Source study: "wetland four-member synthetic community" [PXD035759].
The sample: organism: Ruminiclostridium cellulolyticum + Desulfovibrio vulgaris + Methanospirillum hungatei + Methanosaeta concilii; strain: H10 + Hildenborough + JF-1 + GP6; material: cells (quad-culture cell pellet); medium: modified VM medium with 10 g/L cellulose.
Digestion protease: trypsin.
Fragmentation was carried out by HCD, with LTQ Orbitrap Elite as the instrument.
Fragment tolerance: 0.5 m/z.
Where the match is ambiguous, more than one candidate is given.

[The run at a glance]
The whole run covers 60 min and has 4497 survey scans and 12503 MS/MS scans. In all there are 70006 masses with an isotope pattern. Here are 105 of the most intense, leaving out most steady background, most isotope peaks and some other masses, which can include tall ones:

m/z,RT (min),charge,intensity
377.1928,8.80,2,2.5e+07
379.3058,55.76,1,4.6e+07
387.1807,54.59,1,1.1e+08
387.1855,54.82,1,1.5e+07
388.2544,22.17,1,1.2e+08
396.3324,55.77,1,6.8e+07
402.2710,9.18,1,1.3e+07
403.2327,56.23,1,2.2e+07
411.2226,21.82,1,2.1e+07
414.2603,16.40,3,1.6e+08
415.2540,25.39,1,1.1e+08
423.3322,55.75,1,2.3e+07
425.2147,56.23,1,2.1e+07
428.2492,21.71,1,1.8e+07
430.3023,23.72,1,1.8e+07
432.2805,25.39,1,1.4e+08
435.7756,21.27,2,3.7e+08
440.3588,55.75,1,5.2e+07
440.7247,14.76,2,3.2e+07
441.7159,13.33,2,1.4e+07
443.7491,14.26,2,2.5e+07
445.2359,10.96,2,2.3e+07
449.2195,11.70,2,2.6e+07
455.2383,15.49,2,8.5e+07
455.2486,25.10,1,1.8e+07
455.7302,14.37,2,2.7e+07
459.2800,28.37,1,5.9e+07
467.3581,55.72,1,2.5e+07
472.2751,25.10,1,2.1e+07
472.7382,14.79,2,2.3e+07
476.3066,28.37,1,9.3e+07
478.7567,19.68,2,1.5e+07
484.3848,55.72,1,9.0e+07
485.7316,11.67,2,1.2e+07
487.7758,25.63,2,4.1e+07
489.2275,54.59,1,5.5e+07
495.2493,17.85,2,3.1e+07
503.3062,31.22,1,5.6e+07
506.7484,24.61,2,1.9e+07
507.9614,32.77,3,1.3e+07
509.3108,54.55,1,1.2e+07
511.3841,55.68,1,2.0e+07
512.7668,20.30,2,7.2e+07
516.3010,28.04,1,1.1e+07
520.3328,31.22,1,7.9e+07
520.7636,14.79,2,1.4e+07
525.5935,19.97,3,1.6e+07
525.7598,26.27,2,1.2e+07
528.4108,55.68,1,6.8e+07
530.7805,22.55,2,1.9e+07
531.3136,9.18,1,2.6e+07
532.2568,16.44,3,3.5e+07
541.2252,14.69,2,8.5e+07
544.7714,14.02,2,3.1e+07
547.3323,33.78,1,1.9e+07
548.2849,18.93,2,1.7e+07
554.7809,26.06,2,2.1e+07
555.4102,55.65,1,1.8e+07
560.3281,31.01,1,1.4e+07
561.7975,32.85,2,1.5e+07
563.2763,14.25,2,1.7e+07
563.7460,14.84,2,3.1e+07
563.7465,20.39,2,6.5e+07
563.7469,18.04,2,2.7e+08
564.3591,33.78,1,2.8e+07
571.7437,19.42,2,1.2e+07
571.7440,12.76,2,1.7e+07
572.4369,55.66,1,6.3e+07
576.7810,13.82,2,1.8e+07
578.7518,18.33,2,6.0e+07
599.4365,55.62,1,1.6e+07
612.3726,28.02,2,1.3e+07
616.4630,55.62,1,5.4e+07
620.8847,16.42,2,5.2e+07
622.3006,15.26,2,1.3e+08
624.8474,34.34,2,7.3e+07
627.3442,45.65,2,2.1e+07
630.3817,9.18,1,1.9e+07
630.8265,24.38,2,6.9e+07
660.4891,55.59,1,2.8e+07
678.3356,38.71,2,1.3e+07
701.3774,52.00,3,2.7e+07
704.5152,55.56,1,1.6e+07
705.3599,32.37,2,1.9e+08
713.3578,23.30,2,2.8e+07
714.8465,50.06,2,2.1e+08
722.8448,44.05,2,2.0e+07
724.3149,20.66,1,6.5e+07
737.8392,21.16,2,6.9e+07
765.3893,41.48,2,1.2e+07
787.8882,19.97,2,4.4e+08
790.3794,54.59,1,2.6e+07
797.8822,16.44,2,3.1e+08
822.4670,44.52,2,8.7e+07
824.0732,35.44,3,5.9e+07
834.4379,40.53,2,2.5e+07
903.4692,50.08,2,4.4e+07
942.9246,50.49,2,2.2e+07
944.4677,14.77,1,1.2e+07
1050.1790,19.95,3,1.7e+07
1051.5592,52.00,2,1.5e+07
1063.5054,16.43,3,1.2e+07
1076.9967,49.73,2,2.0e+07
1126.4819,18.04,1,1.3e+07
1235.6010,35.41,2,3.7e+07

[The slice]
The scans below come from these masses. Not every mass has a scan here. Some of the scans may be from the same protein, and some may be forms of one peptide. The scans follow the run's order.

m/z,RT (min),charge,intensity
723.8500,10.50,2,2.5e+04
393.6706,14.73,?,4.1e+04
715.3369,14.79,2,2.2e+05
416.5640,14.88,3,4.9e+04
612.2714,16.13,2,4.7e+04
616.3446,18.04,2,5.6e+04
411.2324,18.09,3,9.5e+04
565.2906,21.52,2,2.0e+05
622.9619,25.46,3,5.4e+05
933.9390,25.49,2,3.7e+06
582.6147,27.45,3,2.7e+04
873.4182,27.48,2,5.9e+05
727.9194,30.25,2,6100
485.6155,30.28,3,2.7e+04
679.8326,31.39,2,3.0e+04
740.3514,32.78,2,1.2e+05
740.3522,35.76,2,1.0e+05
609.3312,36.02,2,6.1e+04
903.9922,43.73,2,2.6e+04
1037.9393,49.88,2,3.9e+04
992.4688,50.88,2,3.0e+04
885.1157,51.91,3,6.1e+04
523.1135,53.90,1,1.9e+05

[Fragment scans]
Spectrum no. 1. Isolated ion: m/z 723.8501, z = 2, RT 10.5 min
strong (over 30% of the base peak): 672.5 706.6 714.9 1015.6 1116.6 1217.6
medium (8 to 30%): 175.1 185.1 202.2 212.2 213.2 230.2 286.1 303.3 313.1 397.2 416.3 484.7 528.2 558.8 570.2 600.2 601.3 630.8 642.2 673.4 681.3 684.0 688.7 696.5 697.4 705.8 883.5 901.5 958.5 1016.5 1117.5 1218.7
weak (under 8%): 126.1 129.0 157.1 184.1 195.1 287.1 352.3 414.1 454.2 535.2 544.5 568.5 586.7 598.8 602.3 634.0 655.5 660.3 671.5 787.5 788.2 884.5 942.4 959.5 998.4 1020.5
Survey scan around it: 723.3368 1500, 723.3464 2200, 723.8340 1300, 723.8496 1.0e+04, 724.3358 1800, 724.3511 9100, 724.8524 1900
Possible peptides:
#1 QTTTGGNDAGQIQR: 99%
Protein: Peptidase M42 family protein (Ccel_1761, B8I2W9)
Annotated peaks: 157.1 (y(1)-H2O) | 175.1 (y(1)) | 202.2 (a(2)) | 212.2 (b(2)-H2O) | 230.2 (b(2)) | 286.1 (y(2)-NH3) | 303.3 (y(2) or a(3)) | 313.1 (b(3)-H2O) | 414.1 (b(4)-H2O) | 416.3 (y(3)) | 528.2 (b(6)-H2O) | 544.5 (y(4)) | 558.8 (y(11)(2+)) | 601.3 (y(5)) | 602.3 (y(5) isotope) | 642.2 (b(7)-H2O) | 655.5 (y(6)-NH3) | 660.3 (b(7)) | 672.5 (y(6)) | 673.4 (y(6) isotope) | 714.9 (p-H2O(2+)) | 787.5 (y(7)) | 883.5 (y(8)-H2O) | 901.5 (y(8)) | 958.5 (y(9)) | 959.5 (y(9) isotope) | 998.4 (y(10)-NH3) | 1015.6 (y(10)) | 1016.5 (y(10) isotope) | 1116.6 (y(11)) | 1117.5 (y(11) isotope) | 1217.6 (y(12)) | 1218.7 (y(12) isotope)

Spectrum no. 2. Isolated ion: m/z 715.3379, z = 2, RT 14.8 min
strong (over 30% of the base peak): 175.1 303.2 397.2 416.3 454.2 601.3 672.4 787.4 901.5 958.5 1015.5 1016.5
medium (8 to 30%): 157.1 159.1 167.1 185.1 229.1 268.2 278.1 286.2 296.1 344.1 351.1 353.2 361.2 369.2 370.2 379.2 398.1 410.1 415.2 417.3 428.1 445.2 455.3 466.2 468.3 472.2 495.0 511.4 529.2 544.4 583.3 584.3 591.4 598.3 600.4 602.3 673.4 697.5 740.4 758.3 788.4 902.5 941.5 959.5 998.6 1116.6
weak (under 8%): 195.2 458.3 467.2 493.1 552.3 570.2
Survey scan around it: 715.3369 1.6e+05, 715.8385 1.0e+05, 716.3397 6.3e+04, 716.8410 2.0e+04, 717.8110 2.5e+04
Against scan 1, the neutral mass is about 17.02 Da lighter. Shared peaks include that scan's y(4), y(5), y(6), y(7), y(8), y(9), y(10) and y(11).
Possible peptides:
#1 [Gln->pyro-Glu]-QTTTGGNDAGQIQR: 99%
Protein: Peptidase M42 family protein (Ccel_1761, B8I2W9)
Annotated peaks: 157.1 (y(1)-H2O) | 175.1 (y(1)) | 185.1 (a(2)) | 195.2 (b(2)-H2O) | 286.2 (a(3) or y(2)-NH3) | 296.1 (b(3)-H2O) | 303.2 (y(2)) | 397.2 (b(4)-H2O) | 415.2 (b(4)) | 416.3 (y(3)) | 417.3 (y(3) isotope) | 454.2 (b(5)-H2O) | 472.2 (b(5)) | 529.2 (b(6)) | 544.4 (y(4)) | 583.3 (y(5)-H2O) | 584.3 (y(5)-NH3) | 601.3 (y(5)) | 602.3 (y(5) isotope) | 672.4 (y(6)) | 673.4 (y(6) isotope) | 740.4 (b(8)-H2O) | 758.3 (b(8)) | 787.4 (y(7)) | 788.4 (y(7) isotope) | 901.5 (y(8)) | 902.5 (y(8) isotope) | 958.5 (y(9)) | 959.5 (y(9) isotope) | 1015.5 (y(10)) | 1016.5 (y(10) isotope) | 1116.6 (y(11))

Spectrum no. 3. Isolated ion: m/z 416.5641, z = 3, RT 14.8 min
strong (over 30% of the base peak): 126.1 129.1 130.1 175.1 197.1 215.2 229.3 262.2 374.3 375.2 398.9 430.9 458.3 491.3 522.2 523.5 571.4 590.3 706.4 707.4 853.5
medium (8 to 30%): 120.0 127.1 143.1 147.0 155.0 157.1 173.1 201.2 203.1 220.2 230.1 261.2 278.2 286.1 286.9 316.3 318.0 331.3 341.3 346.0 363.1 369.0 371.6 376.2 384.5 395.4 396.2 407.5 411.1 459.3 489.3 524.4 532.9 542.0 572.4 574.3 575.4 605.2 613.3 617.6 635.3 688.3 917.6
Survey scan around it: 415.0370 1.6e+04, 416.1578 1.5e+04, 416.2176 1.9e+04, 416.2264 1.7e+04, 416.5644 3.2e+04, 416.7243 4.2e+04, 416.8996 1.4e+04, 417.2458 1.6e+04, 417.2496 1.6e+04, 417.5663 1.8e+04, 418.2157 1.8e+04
Possible peptides:
#1 TTKGPQIM[Oxidation]LSR: 99%
Protein: Transcription termination/antitermination protein NusA (nusA, B8I6E4)
Annotated peaks: 175.1 (y(1)) | 203.1 (b(2)) | 262.2 (y(2)) | 318.0 (y(5)(2+)) | 331.3 (b(3)) | 375.2 (y(3)) | 376.2 (y(3) isotope) | 430.9 (y(7)(2+)) | 522.2 (y(4)) | 613.3 (b(6)) | 635.3 (y(5)) | 917.6 (y(8))

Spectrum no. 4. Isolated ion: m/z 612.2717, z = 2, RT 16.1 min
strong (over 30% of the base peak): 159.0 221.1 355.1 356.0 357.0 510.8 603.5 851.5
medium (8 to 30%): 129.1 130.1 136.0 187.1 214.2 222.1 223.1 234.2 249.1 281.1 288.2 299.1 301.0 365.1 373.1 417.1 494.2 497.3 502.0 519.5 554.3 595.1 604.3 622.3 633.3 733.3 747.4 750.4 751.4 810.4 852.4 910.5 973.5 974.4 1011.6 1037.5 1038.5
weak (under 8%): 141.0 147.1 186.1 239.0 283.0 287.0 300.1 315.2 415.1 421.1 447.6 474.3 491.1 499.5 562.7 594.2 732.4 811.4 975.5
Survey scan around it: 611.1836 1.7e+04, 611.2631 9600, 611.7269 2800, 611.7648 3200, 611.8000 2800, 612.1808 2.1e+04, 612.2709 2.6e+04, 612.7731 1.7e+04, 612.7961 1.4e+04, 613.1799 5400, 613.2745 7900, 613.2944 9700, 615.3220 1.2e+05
Possible peptides:
#1 GEWTQQEMSK: 99%
Protein: Copper amine oxidase domain protein (Ccel_1146, B8I003)
Annotated peaks: 129.1 (y(1)-H2O) | 130.1 (y(1)-NH3) | 147.1 (y(1)) | 187.1 (b(2)) | 234.2 (y(2)) | 355.1 (b(3)-H2O) | 365.1 (y(3)) | 373.1 (b(3)) | 474.3 (b(4)) | 494.2 (y(4)) | 519.5 (y(8)(2+)) | 603.5 (p-H2O(2+)) | 622.3 (y(5)) | 732.4 (y(6)-H2O) | 733.3 (y(6)-NH3) | 750.4 (y(6)) | 751.4 (y(6) isotope) | 851.5 (y(7)) | 852.4 (y(7) isotope) | 973.5 (b(8)-NH3) | 1037.5 (y(8)) | 1038.5 (y(8) isotope)

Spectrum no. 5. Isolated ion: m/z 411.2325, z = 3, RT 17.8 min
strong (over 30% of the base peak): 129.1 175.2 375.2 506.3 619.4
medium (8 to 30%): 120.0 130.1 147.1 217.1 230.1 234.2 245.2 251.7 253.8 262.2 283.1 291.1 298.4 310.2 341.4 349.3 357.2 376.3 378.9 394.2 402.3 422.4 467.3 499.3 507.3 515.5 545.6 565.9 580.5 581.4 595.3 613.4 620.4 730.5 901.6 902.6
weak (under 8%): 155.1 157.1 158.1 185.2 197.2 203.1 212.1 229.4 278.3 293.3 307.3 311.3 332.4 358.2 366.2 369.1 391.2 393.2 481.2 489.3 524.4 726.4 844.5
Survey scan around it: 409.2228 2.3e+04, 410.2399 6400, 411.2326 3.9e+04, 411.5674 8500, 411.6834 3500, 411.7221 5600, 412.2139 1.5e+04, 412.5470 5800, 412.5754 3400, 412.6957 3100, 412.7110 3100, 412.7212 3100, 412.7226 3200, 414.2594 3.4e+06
Relative to scan 3, this peptide measures about 15.99 Da lighter. The peaks in common include scan 3's b(2), b(6), y(1), y(2) and y(3). Shifted by that mass, divided by the ion's charge: that scan's y(4) to 506.3, y(5) to 619.4, y(5)(2+) to 310.2, y(8) to 901.6.
Possible peptides:
#1 TTKGPQIMLSR: 99%
Protein: Transcription termination/antitermination protein NusA (nusA, B8I6E4)
Annotated peaks: 157.1 (y(1)-H2O) | 158.1 (y(1)-NH3) | 175.2 (y(1)) | 185.2 (b(2)-H2O) | 203.1 (b(2)) | 234.2 (b(5)-H2O(2+)) | 245.2 (y(2)-NH3) | 253.8 (y(4)(2+)) | 262.2 (y(2)) | 298.4 (b(6)-H2O(2+)) | 307.3 (b(6)(2+)) | 310.2 (y(5)(2+)) | 357.2 (y(3)-H2O) | 375.2 (y(3)) | 376.3 (y(3) isotope) | 467.3 (b(5)-H2O) | 489.3 (y(4)-NH3) | 506.3 (y(4)) | 507.3 (y(4) isotope) | 515.5 (y(9)(2+)) | 565.9 (y(10)(2+)) | 613.4 (b(6)) | 619.4 (y(5)) | 620.4 (y(5) isotope) | 726.4 (b(7)) | 844.5 (y(7)) | 901.6 (y(8)) | 902.6 (y(8) isotope)

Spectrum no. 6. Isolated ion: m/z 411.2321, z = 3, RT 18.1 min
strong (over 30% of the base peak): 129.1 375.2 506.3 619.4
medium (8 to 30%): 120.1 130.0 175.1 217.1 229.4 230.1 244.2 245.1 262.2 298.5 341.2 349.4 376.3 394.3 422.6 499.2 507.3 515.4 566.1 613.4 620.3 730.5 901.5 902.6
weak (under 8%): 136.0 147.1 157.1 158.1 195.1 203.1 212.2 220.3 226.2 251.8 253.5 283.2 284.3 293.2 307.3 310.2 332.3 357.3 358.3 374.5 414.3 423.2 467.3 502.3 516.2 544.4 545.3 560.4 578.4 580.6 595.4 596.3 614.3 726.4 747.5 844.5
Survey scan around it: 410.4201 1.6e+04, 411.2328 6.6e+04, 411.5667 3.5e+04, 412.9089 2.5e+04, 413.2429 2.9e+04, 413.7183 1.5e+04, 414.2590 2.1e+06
The same precursor as scan 5 and at about the same time. The peaks in common include scan 5's y(3), y(4), y(5), y(5)(2+), y(7), y(8), y(9)(2+) and y(10)(2+).
Possible peptides:
#1 TTKGPQIMLSR: 99%
Protein: Transcription termination/antitermination protein NusA (nusA, B8I6E4)
Annotated peaks: 175.1 (y(1)) | 203.1 (b(2)) | 244.2 (y(2)-H2O) | 245.1 (y(2)-NH3) | 262.2 (y(2)) | 307.3 (b(6)(2+)) | 310.2 (y(5)(2+)) | 357.3 (y(3)-H2O) | 358.3 (y(3)-NH3) | 375.2 (y(3)) | 376.3 (y(3) isotope) | 467.3 (b(5)-H2O) | 506.3 (y(4)) | 507.3 (y(4) isotope) | 515.4 (y(9)(2+)) | 566.1 (y(10)(2+)) | 595.4 (b(6)-H2O) | 596.3 (b(6)-NH3) | 613.4 (b(6)) | 614.3 (b(6) isotope) | 619.4 (y(5)) | 620.3 (y(5) isotope) | 726.4 (b(7)) | 730.5 (y(6)-NH3) | 747.5 (y(6)) | 844.5 (y(7)) | 901.5 (y(8)) | 902.6 (y(8) isotope)

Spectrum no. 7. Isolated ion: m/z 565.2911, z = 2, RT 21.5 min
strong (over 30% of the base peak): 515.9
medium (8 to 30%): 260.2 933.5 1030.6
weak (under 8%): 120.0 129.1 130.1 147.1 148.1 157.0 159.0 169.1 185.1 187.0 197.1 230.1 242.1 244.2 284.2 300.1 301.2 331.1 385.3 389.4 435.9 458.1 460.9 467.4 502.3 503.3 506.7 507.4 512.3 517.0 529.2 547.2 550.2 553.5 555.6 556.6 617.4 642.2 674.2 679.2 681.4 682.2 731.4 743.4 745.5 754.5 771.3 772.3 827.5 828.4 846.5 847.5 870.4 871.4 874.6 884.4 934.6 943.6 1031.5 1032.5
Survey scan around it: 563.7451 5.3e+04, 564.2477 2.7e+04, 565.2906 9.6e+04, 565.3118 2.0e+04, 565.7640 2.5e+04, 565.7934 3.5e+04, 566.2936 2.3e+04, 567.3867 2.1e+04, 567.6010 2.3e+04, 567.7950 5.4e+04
Possible peptides:
#1 VPSDNDLEIK: 99%
Protein: Flagellar protein FliL (Ccel_2040, B8I3P3)
Annotated peaks: 129.1 (y(1)-H2O) | 147.1 (y(1)) | 169.1 (a(2)) | 197.1 (b(2)) | 260.2 (y(2)) | 502.3 (y(4)) | 515.9 (y(9)(2+)) | 617.4 (y(5)) | 731.4 (y(6)) | 828.4 (y(7)-H2O) | 846.5 (y(7)) | 847.5 (y(7) isotope) | 870.4 (b(8)) | 871.4 (b(8) isotope) | 933.5 (y(8)) | 934.6 (y(8) isotope) | 1030.6 (y(9)) | 1031.5 (y(9) isotope)

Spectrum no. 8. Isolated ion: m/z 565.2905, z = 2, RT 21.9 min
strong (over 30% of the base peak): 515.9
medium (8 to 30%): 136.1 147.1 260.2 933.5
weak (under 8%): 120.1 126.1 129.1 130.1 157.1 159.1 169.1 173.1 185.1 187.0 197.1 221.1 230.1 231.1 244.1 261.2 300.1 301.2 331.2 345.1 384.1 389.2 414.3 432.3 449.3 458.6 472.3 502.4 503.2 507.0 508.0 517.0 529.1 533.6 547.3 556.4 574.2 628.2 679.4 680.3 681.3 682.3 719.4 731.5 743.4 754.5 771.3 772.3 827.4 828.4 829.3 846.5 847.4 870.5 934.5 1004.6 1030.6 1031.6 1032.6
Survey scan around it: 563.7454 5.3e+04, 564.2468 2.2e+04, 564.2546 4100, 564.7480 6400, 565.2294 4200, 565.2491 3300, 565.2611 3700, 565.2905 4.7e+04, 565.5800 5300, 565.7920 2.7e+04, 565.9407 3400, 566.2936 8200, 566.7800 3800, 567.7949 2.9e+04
Same precursor as scan 7 and at about the same time. Shared peaks include that scan's y(1), y(2), y(4), y(6), y(7), y(8), y(9) and y(9)(2+).
Possible peptides:
#1 VPSDNDLEIK: 99%
Protein: Flagellar protein FliL (Ccel_2040, B8I3P3)
Annotated peaks: 129.1 (y(1)-H2O) | 147.1 (y(1)) | 169.1 (a(2)) | 197.1 (b(2)) | 260.2 (y(2)) | 389.2 (y(3)) | 502.4 (y(4)) | 515.9 (y(9)(2+)) | 556.4 (p-H2O(2+)) | 731.5 (y(6)) | 828.4 (y(7)-H2O) | 829.3 (y(7)-H2O isotope) | 846.5 (y(7)) | 847.4 (y(7) isotope) | 870.5 (b(8)) | 933.5 (y(8)) | 934.5 (y(8) isotope) | 1030.6 (y(9)) | 1031.6 (y(9) isotope)

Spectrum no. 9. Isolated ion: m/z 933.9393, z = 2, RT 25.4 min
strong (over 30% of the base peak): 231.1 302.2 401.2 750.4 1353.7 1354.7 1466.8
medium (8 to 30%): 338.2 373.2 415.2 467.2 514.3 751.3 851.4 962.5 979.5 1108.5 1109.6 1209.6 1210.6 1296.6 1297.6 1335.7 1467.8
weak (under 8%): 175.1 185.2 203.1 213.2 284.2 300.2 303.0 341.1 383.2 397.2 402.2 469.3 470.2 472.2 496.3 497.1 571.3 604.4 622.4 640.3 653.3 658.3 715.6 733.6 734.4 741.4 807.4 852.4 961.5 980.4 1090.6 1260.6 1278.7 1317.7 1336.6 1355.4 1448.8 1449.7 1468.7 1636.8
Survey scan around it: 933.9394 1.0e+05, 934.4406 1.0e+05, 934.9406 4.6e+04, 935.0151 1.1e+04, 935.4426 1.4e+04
Possible peptides:
#1 TEAVLGSTEQTPGEEYR: 99%
Protein: Transcription termination/antitermination protein NusA (nusA, B8I6E4)
Annotated peaks: 175.1 (y(1)) | 203.1 (a(2)) | 213.2 (b(2)-H2O) | 231.1 (b(2)) | 284.2 (b(3)-H2O) | 302.2 (b(3)) | 338.2 (y(2)) | 373.2 (a(4)) | 383.2 (b(4)-H2O) | 401.2 (b(4)) | 402.2 (b(4) isotope) | 467.2 (y(3)) | 496.3 (b(5)-H2O) | 514.3 (b(5)) | 571.3 (b(6)) | 653.3 (y(5)) | 658.3 (b(7)) | 741.4 (b(8)-H2O) | 750.4 (y(6)) | 751.3 (y(6) isotope) | 851.4 (y(7)) | 852.4 (y(7) isotope) | 961.5 (y(8)-H2O) | 962.5 (y(8)-NH3) | 979.5 (y(8)) | 980.4 (y(8) isotope) | 1090.6 (y(9)-H2O) | 1108.5 (y(9)) | 1109.6 (y(9) isotope) | 1209.6 (y(10)) | 1210.6 (y(10) isotope) | 1278.7 (y(11)-H2O) | 1296.6 (y(11)) | 1297.6 (y(11) isotope) | 1335.7 (y(12)-H2O) | 1353.7 (y(12)) | 1354.7 (y(12) isotope) | 1448.8 (y(13)-H2O) | 1449.7 (y(13)-NH3) | 1466.8 (y(13)) | 1467.8 (y(13) isotope) | 1636.8 (y(15))

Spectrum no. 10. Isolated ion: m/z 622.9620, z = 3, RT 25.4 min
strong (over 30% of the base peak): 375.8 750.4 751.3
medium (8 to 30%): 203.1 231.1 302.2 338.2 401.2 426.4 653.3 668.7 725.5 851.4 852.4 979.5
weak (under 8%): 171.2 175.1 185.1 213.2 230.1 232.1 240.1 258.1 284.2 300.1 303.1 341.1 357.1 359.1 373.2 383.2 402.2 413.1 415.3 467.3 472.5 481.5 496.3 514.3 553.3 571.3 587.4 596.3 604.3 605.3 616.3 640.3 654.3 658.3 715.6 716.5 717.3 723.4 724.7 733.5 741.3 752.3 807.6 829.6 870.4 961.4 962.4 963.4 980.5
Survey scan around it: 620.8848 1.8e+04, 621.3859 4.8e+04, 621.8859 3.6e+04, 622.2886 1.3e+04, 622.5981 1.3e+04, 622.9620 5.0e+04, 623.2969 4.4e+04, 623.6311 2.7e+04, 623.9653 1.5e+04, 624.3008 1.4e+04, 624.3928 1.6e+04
The same neutral mass as scan 9, in a different charge state and at about the same time. Shared peaks include scan 9's b(7), y(1), y(2), y(3), y(5), y(6), y(7) and y(8).
Possible peptides:
#1 TEAVLGSTEQTPGEEYR: 99%
Protein: Transcription termination/antitermination protein NusA (nusA, B8I6E4)
Annotated peaks: 175.1 (y(1)) | 203.1 (a(2)) | 213.2 (b(2)-H2O) | 231.1 (b(2)) | 284.2 (b(3)-H2O) | 302.2 (b(3)) | 338.2 (y(2)) | 375.8 (y(6)(2+)) | 401.2 (b(4)) | 402.2 (b(4) isotope) | 426.4 (y(7)(2+)) | 467.3 (y(3)) | 496.3 (b(5)-H2O) | 514.3 (b(5)) | 553.3 (b(6)-H2O) | 571.3 (b(6)) | 596.3 (y(4)) | 653.3 (y(5)) | 654.3 (y(5) isotope) | 658.3 (b(7)) | 750.4 (y(6)) | 751.3 (y(6) isotope) | 851.4 (y(7)) | 870.4 (b(9)-H2O) | 979.5 (y(8)) | 980.5 (y(8) isotope)

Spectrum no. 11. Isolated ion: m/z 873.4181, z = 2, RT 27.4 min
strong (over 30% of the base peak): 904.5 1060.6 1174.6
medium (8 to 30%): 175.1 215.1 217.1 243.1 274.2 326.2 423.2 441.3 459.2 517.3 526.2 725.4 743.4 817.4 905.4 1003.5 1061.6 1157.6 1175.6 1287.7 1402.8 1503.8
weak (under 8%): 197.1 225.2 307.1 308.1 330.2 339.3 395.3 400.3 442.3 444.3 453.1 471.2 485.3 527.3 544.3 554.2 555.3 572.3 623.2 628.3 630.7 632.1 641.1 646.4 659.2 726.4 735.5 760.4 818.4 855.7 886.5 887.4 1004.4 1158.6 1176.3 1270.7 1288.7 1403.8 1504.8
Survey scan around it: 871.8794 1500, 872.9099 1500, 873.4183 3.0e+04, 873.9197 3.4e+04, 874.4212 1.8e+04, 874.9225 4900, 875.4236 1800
Possible peptides:
#1 ELTDLNGVSGNENEVR: 99%
Protein: Peptidase M42 family protein (Ccel_1761, B8I2W9)
Annotated peaks: 175.1 (y(1)) | 215.1 (a(2)) | 225.2 (b(2)-H2O) | 243.1 (b(2)) | 274.2 (y(2)) | 326.2 (b(3)-H2O) | 441.3 (b(4)-H2O) | 459.2 (b(4)) | 517.3 (y(4)) | 544.3 (a(5)) | 554.2 (b(5)-H2O) | 572.3 (b(5)) | 628.3 (y(5)-H2O) | 646.4 (y(5)) | 725.4 (b(7)-H2O) | 743.4 (b(7)) | 760.4 (y(6)) | 817.4 (y(7)) | 818.4 (y(7) isotope) | 886.5 (y(8)-H2O) | 887.4 (y(8)-NH3) | 904.5 (y(8)) | 905.4 (y(8) isotope) | 1003.5 (y(9)) | 1004.4 (y(9) isotope) | 1060.6 (y(10)) | 1061.6 (y(10) isotope) | 1157.6 (y(11)-NH3) | 1158.6 (y(11)-NH3 isotope) | 1174.6 (y(11)) | 1175.6 (y(11) isotope) | 1270.7 (y(12)-NH3) | 1287.7 (y(12)) | 1288.7 (y(12) isotope) | 1402.8 (y(13)) | 1403.8 (y(13) isotope) | 1503.8 (y(14)) | 1504.8 (y(14) isotope)

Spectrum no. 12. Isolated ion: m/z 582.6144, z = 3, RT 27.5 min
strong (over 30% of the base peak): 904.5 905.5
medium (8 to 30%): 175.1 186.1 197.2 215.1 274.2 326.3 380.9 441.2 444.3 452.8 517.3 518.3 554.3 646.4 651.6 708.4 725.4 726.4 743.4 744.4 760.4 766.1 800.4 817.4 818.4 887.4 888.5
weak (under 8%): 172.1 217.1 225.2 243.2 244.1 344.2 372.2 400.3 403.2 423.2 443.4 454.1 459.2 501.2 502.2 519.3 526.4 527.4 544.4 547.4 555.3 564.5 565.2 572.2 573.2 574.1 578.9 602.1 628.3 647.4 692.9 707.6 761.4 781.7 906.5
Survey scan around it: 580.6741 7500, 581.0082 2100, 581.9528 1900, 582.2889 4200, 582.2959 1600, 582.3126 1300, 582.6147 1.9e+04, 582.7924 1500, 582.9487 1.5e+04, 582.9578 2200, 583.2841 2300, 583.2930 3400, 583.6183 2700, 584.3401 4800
Same neutral mass as scan 11, at another charge and at about the same time. The peaks in common include scan 11's b(5), y(1), y(2), y(4), y(5), y(6), y(7) and y(8).
Possible peptides:
#1 ELTDLNGVSGNENEVR: 99%
Protein: Peptidase M42 family protein (Ccel_1761, B8I2W9)
Annotated peaks: 175.1 (y(1)) | 215.1 (a(2)) | 225.2 (b(2)-H2O) | 243.2 (b(2)) | 274.2 (y(2)) | 326.3 (b(3)-H2O) | 344.2 (b(3)) | 380.9 (y(6)(2+)) | 403.2 (y(3)) | 441.2 (b(4)-H2O) | 452.8 (y(8)(2+)) | 459.2 (b(4)) | 517.3 (y(4)) | 518.3 (y(4) isotope) | 544.4 (a(5)) | 554.3 (b(5)-H2O) | 572.2 (b(5)) | 628.3 (y(5)-H2O) | 646.4 (y(5)) | 647.4 (y(5) isotope) | 725.4 (b(7)-H2O) | 743.4 (b(7) or y(6)-NH3) | 760.4 (y(6)) | 761.4 (y(6) isotope) | 817.4 (y(7)) | 818.4 (y(7) isotope) | 887.4 (y(8)-NH3) | 888.5 (y(8)-NH3 isotope) | 904.5 (y(8)) | 905.5 (y(8) isotope)

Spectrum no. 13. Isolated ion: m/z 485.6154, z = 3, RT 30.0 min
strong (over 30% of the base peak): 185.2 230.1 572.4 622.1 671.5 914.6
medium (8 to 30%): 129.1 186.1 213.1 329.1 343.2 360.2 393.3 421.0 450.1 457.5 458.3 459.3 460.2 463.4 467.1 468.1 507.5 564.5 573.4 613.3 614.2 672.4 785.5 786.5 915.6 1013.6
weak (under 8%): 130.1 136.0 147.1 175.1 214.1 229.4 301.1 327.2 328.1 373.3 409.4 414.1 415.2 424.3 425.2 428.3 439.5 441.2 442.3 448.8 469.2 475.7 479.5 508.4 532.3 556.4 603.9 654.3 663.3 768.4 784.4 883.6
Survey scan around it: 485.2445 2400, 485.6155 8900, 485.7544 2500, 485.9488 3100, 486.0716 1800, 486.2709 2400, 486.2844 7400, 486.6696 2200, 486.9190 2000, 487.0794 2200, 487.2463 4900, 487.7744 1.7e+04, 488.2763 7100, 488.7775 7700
Possible peptides:
#1 IVDNVENVIVGKR: 99%
Protein: ATPase associated with various cellular activities AAA_3 (Ccel_1709, B8I2R7)
Annotated peaks: 175.1 (y(1)) | 185.2 (a(2)) | 213.1 (b(2)) | 230.1 (y(4)(2+)) | 343.2 (y(3)-NH3) | 360.2 (y(3)) | 393.3 (y(7)(2+)) | 424.3 (b(4)-H2O) | 425.2 (b(4)-NH3) | 448.8 (y(8)-H2O(2+)) | 458.3 (y(8)(2+)) | 459.3 (y(4)) | 460.2 (y(4) isotope) | 507.5 (y(9)(2+)) | 564.5 (y(10)(2+)) | 572.4 (y(5)) | 573.4 (y(5) isotope) | 622.1 (y(11)(2+)) | 671.5 (y(12)(2+) or y(6)) | 768.4 (y(7)-NH3) | 784.4 (b(7)) | 785.5 (y(7)) | 786.5 (y(7) isotope) | 883.6 (b(8)) | 914.6 (y(8)) | 915.6 (y(8) isotope) | 1013.6 (y(9))

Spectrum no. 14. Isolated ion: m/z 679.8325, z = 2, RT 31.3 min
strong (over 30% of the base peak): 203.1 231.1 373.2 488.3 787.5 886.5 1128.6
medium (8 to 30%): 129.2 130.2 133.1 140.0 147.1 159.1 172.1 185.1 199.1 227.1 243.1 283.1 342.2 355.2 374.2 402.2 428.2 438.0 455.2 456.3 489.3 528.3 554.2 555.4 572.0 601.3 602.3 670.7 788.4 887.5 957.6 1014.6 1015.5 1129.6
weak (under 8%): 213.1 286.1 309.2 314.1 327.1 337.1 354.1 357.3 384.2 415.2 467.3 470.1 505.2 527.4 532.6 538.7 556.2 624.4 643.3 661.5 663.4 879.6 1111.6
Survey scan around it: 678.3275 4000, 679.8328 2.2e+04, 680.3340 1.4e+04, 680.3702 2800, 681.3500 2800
Possible peptides:
#1 TENGAVWLDPEK: 99%
Protein: Tyrosine--tRNA ligase (tyrS, B8I3Z3)
Annotated peaks: 129.2 (y(1)-H2O) | 147.1 (y(1)) | 159.1 (imm W) | 203.1 (a(2)) | 213.1 (b(2)-H2O) | 231.1 (b(2)) | 327.1 (b(3)-H2O) | 355.2 (y(3)-H2O) | 373.2 (y(3)) | 384.2 (b(4)-H2O) | 402.2 (b(4)) | 455.2 (b(5)-H2O) | 488.3 (y(4)) | 489.3 (y(4) isotope) | 554.2 (b(6)-H2O) | 601.3 (y(5)) | 602.3 (y(5) isotope) | 670.7 (p-H2O(2+)) | 787.5 (y(6)) | 788.4 (y(6) isotope) | 886.5 (y(7)) | 887.5 (y(7) isotope) | 957.6 (y(8)) | 1014.6 (y(9)) | 1015.5 (y(9) isotope) | 1111.6 (y(10)-NH3) | 1128.6 (y(10)) | 1129.6 (y(10) isotope)

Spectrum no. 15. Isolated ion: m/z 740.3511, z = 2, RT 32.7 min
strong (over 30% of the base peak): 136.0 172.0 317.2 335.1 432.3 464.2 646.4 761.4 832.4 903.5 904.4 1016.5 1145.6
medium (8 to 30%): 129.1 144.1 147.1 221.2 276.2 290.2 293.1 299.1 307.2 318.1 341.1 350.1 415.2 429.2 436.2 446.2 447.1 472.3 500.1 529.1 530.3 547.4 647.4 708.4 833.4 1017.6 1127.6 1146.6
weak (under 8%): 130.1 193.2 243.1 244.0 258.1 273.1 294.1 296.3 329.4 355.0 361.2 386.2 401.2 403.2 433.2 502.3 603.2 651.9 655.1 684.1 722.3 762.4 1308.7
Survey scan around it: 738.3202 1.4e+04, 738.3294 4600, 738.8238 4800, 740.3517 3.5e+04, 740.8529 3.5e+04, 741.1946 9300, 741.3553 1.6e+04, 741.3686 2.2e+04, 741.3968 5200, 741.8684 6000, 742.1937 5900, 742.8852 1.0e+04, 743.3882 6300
Possible peptides:
#1 NGYEIAADVDN[Deamidated]GLK: 98%
Protein: Stage 0 sporulation protein A homolog (Ccel_2037, B8I3P0)
Annotated peaks: 129.1 (y(1)-H2O) | 136.0 (imm Y) | 144.1 (a(2)) | 147.1 (y(1)) | 172.0 (b(2)) | 243.1 (y(2)-NH3) | 307.2 (a(3)) | 317.2 (y(3)) | 335.1 (b(3)) | 415.2 (y(4)-NH3) | 432.3 (y(4)) | 433.2 (y(4) isotope) | 436.2 (a(4)) | 446.2 (b(4)-H2O) | 447.1 (b(4)-NH3) | 464.2 (b(4)) | 547.4 (y(5)) | 646.4 (y(6)) | 647.4 (y(6) isotope) | 655.1 (y(12)(2+)) | 761.4 (y(7)) | 762.4 (y(7) isotope) | 832.4 (y(8)) | 833.4 (y(8) isotope) | 903.5 (y(9)) | 904.4 (y(9) isotope) | 1016.5 (y(10)) | 1017.6 (y(10) isotope) | 1127.6 (y(11)-H2O) | 1145.6 (y(11)) | 1146.6 (y(11) isotope) | 1308.7 (y(12))

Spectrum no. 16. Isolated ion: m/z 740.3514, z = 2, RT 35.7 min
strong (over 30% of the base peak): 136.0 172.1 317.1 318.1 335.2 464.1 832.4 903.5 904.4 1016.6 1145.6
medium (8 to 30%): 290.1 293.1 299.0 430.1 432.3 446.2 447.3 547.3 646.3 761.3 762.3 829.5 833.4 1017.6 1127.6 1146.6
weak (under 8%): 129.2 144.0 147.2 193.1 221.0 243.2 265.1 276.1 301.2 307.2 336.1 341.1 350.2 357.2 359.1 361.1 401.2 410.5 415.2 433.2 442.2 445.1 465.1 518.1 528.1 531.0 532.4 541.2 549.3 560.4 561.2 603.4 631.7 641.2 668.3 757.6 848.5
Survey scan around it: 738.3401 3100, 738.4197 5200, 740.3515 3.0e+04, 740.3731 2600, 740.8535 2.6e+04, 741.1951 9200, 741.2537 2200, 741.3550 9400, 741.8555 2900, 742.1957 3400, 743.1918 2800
The same precursor as scan 15, but 3 min later. Shared peaks include scan 15's y(4), y(5), y(6), y(7), y(8), y(9), y(10) and y(11).
Possible peptides:
#1 NGYEIAADVDN[Deamidated]GLK: 95%
Protein: Stage 0 sporulation protein A homolog (Ccel_2037, B8I3P0)
Annotated peaks: 129.2 (y(1)-H2O) | 136.0 (imm Y) | 144.0 (a(2)) | 147.2 (y(1)) | 172.1 (b(2)) | 243.2 (y(2)-NH3) | 307.2 (a(3)) | 317.1 (y(3) or b(3)-H2O) | 335.2 (b(3)) | 415.2 (y(4)-NH3) | 432.3 (y(4)) | 433.2 (y(4) isotope) | 446.2 (b(4)-H2O) | 464.1 (b(4)) | 465.1 (b(4) isotope) | 547.3 (y(5)) | 549.3 (a(5)) | 646.3 (y(6)) | 761.3 (y(7)) | 762.3 (y(7) isotope) | 832.4 (y(8)) | 833.4 (y(8) isotope) | 903.5 (y(9)) | 904.4 (y(9) isotope) | 1016.6 (y(10)) | 1017.6 (y(10) isotope) | 1127.6 (y(11)-H2O) | 1145.6 (y(11)) | 1146.6 (y(11) isotope)

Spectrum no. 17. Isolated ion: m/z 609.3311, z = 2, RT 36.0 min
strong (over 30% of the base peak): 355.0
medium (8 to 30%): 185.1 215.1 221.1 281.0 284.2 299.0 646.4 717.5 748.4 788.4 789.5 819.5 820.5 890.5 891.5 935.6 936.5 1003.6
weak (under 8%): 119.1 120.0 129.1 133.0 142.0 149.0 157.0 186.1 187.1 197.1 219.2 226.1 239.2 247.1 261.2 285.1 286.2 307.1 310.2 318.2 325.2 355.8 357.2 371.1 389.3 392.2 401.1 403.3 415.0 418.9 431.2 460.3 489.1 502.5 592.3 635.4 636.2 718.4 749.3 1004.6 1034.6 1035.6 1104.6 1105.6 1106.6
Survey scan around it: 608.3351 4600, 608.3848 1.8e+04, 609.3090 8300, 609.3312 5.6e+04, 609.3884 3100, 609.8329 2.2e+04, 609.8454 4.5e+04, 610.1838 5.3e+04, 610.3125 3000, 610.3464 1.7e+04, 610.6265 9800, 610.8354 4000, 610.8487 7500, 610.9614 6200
Possible peptides:
#1 LTLAALNEMNK: 99%
Protein: Peptidase M42 family protein (Ccel_1761, B8I2W9)
Annotated peaks: 129.1 (y(1)-H2O) | 187.1 (a(2)) | 197.1 (b(2)-H2O) | 215.1 (b(2)) | 261.2 (y(2)) | 310.2 (b(3)-H2O) | 318.2 (y(5)(2+)) | 392.2 (y(3)) | 502.5 (y(9)(2+)) | 635.4 (y(5)) | 748.4 (y(6)) | 749.3 (y(6) isotope) | 819.5 (y(7)) | 820.5 (y(7) isotope) | 890.5 (y(8)) | 891.5 (y(8) isotope) | 1003.6 (y(9)) | 1004.6 (y(9) isotope) | 1104.6 (y(10))

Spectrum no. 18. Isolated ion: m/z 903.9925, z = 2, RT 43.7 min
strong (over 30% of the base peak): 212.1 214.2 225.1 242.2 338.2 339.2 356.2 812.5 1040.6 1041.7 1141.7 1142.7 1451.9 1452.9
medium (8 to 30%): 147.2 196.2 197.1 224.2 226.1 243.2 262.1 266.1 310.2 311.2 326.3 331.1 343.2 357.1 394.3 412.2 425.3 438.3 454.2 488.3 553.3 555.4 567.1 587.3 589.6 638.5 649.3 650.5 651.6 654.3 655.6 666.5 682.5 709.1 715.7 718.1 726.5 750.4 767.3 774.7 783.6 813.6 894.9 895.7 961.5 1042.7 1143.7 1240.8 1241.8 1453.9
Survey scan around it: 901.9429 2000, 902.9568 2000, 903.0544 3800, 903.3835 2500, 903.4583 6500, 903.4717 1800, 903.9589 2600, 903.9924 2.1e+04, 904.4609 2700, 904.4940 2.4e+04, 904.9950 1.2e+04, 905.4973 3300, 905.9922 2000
Possible peptides:
#1 QLNPNVTPMPQVLLDK: 99%
Protein: L-ribulose-5-phosphate 4-epimerase (Ccel_3467, B8I292)
Annotated peaks: 147.2 (y(1)) | 214.2 (a(2)) | 224.2 (b(2)-H2O) | 225.1 (b(2)-NH3) | 242.2 (b(2)) | 262.1 (y(2)) | 338.2 (b(3)-H2O) | 356.2 (b(3)) | 357.1 (b(3) isotope) | 425.3 (a(4)) | 488.3 (y(4)) | 587.3 (y(5)) | 638.5 (a(6)) | 649.3 (b(6)-NH3) | 666.5 (b(6)) | 726.5 (y(13)(2+)) | 750.4 (b(7)-NH3) | 767.3 (b(7)) | 783.6 (y(14)(2+)) | 812.5 (y(7)) | 813.6 (y(7) isotope) | 894.9 (p-H2O(2+)) | 1040.6 (y(9)) | 1041.7 (y(9) isotope) | 1141.7 (y(10)) | 1142.7 (y(10) isotope) | 1240.8 (y(11)) | 1241.8 (y(11) isotope) | 1451.9 (y(13)) | 1452.9 (y(13) isotope)

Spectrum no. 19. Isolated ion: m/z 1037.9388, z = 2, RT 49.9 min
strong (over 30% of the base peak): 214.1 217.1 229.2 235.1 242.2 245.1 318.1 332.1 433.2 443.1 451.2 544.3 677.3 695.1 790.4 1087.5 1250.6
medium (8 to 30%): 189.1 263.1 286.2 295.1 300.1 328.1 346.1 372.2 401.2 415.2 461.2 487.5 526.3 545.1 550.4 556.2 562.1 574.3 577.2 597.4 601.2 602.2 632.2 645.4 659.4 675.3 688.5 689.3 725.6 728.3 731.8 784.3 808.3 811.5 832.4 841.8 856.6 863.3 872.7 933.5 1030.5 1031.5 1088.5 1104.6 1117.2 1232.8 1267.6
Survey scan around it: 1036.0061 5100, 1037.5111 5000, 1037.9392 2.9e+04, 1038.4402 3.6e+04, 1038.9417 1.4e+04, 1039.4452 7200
Possible peptides:
#1 QLFDDSLNNGYLDETDTD: 90%
Protein: Transcription termination/antitermination protein NusA (nusA, B8I6E4)
Annotated peaks: 214.1 (a(2)) | 235.1 (y(2)) | 242.2 (b(2)) | 332.1 (y(3)-H2O) | 372.2 (b(3)-NH3) | 451.2 (y(4)) | 601.2 (b(5)-H2O) | 689.3 (b(6)-NH3) | 808.3 (y(7)) | 933.5 (b(8)) | 1030.5 (b(9)-NH3) | 1087.5 (b(10)-NH3) | 1088.5 (b(10)-NH3 isotope) | 1104.6 (b(10)) | 1250.6 (b(11)-NH3) | 1267.6 (b(11))

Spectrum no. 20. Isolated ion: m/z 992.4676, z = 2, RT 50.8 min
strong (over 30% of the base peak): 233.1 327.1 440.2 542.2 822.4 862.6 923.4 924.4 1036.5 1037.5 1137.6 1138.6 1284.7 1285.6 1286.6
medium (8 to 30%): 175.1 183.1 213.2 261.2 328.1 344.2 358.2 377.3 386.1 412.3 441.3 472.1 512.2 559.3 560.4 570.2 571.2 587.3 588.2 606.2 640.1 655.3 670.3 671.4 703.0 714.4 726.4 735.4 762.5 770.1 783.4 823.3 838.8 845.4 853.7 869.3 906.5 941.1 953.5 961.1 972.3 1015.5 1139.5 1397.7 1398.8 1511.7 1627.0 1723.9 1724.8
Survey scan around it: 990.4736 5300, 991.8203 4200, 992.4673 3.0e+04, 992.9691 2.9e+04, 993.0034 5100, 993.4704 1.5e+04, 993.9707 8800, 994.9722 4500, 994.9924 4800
Possible peptides:
#1 FLPDNLFTLTSENDSDR: 99%
Protein: Uncharacterized protein (Ccel_1397, B8I1F3)
Annotated peaks: 175.1 (y(1)) | 233.1 (a(2)) | 261.2 (b(2)) | 358.2 (b(3)) | 377.3 (y(3)) | 559.3 (a(5)) | 560.4 (y(10)-H2O(2+)) | 570.2 (b(5)-NH3) | 571.2 (b(5)-NH3 isotope) | 587.3 (b(5)) | 606.2 (y(5)) | 735.4 (y(6)) | 822.4 (y(7)) | 823.3 (y(7) isotope) | 862.6 (y(15)(2+)) | 906.5 (y(8)-NH3) | 923.4 (y(8)) | 924.4 (y(8) isotope) | 1036.5 (y(9)) | 1037.5 (y(9) isotope) | 1137.6 (y(10)) | 1138.6 (y(10) isotope) | 1284.7 (y(11)) | 1397.7 (y(12)) | 1511.7 (y(13)) | 1723.9 (y(15)) | 1724.8 (y(15) isotope)

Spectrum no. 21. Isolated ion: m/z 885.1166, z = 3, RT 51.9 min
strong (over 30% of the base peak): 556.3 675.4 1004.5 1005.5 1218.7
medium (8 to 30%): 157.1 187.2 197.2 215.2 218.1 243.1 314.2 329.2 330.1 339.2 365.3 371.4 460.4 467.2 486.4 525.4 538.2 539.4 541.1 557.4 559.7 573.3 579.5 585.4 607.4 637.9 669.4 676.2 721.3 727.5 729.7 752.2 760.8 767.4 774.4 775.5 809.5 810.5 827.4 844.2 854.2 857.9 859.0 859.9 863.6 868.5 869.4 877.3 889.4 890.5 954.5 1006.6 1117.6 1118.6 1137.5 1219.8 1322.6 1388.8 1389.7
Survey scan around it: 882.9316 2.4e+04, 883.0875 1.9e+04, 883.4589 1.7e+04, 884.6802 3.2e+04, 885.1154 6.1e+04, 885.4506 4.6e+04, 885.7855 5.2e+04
Possible peptides:
#1 EINQAIGTYFQGLTLDDVSQLEAK: 99%
Protein: Flagellar protein FliL (Ccel_2040, B8I3P3)
Annotated peaks: 215.2 (a(2)) | 218.1 (y(2)) | 243.1 (b(2)) | 329.2 (a(3) or y(3)-H2O) | 339.2 (b(3)-H2O) | 460.4 (y(4)) | 467.2 (b(4)-H2O) | 538.2 (b(5)-H2O) | 556.3 (b(5)) | 557.4 (b(5) isotope) | 669.4 (b(6)) | 675.4 (y(6)) | 676.2 (y(6) isotope) | 774.4 (y(7)) | 809.5 (b(8)-H2O) | 810.5 (b(8)-NH3) | 827.4 (b(8)) | 889.4 (y(8)) | 890.5 (y(8) isotope) | 1004.5 (y(9)) | 1005.5 (y(9) isotope) | 1117.6 (y(10)) | 1137.5 (b(10)) | 1218.7 (y(11)) | 1219.8 (y(11) isotope) | 1322.6 (b(12)) | 1388.8 (y(13)) | 1389.7 (y(13) isotope)

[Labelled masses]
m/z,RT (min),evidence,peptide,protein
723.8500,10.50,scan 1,QTTTGGNDAGQIQR,Peptidase M42 family protein (B8I2W9)
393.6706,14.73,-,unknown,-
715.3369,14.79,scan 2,[Gln->pyro-Glu]-QTTTGGNDAGQIQR,Peptidase M42 family protein (B8I2W9)
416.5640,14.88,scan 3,TTKGPQIM[Oxidation]LSR,nusA
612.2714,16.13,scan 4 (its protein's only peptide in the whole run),GEWTQQEMSK,Copper amine oxidase domain protein (B8I003) (rests on one peptide)
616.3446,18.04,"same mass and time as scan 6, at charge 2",TTKGPQIMLSR,nusA
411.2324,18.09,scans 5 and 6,TTKGPQIMLSR,nusA
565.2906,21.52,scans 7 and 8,VPSDNDLEIK,Flagellar protein FliL (B8I3P3)
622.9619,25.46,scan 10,TEAVLGSTEQTPGEEYR,nusA
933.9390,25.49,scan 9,TEAVLGSTEQTPGEEYR,nusA
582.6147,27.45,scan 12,ELTDLNGVSGNENEVR,Peptidase M42 family protein (B8I2W9)
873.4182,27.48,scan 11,ELTDLNGVSGNENEVR,Peptidase M42 family protein (B8I2W9)
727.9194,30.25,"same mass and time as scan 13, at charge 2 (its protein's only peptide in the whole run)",IVDNVENVIVGKR,ATPase associated with various cellular activities AAA_3 (B8I2R7) (rests on one peptide)
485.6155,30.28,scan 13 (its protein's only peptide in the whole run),IVDNVENVIVGKR,ATPase associated with various cellular activities AAA_3 (B8I2R7) (rests on one peptide)
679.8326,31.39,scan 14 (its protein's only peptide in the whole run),TENGAVWLDPEK,tyrS (rests on one peptide)
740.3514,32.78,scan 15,NGYEIAADVDN[Deamidated]GLK,Stage 0 sporulation protein A homolog (B8I3P0)
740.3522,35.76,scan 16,NGYEIAADVDN[Deamidated]GLK,Stage 0 sporulation protein A homolog (B8I3P0)
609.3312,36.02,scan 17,LTLAALNEMNK,Peptidase M42 family protein (B8I2W9)
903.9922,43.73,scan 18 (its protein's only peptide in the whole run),QLNPNVTPMPQVLLDK,L-ribulose-5-phosphate 4-epimerase (B8I292) (rests on one peptide)
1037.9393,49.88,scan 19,QLFDDSLNNGYLDETDTD,nusA
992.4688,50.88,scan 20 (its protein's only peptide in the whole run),FLPDNLFTLTSENDSDR,Uncharacterized protein (B8I1F3) (rests on one peptide)
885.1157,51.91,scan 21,EINQAIGTYFQGLTLDDVSQLEAK,Flagellar protein FliL (B8I3P3)
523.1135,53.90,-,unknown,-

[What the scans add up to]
- Scans 1, 2, 11, 12 and 17: 3 peptides of Peptidase M42 family protein (Ccel_1761, B8I2W9). These scans cover residues 6-21, 279-292 and 327-337 of its 348 residues.
- Scans 3, 5, 6, 9, 10 and 19: 3 peptides of Transcription termination/antitermination protein NusA (nusA, B8I6E4). These scans cover residues 157-173, 188-198 and 350-367 of its 382 residues.
- Scans 7, 8 and 21: 2 peptides of Flagellar protein FliL (Ccel_2040, B8I3P3). These scans cover residues 49-58 and 109-132 of its 169 residues.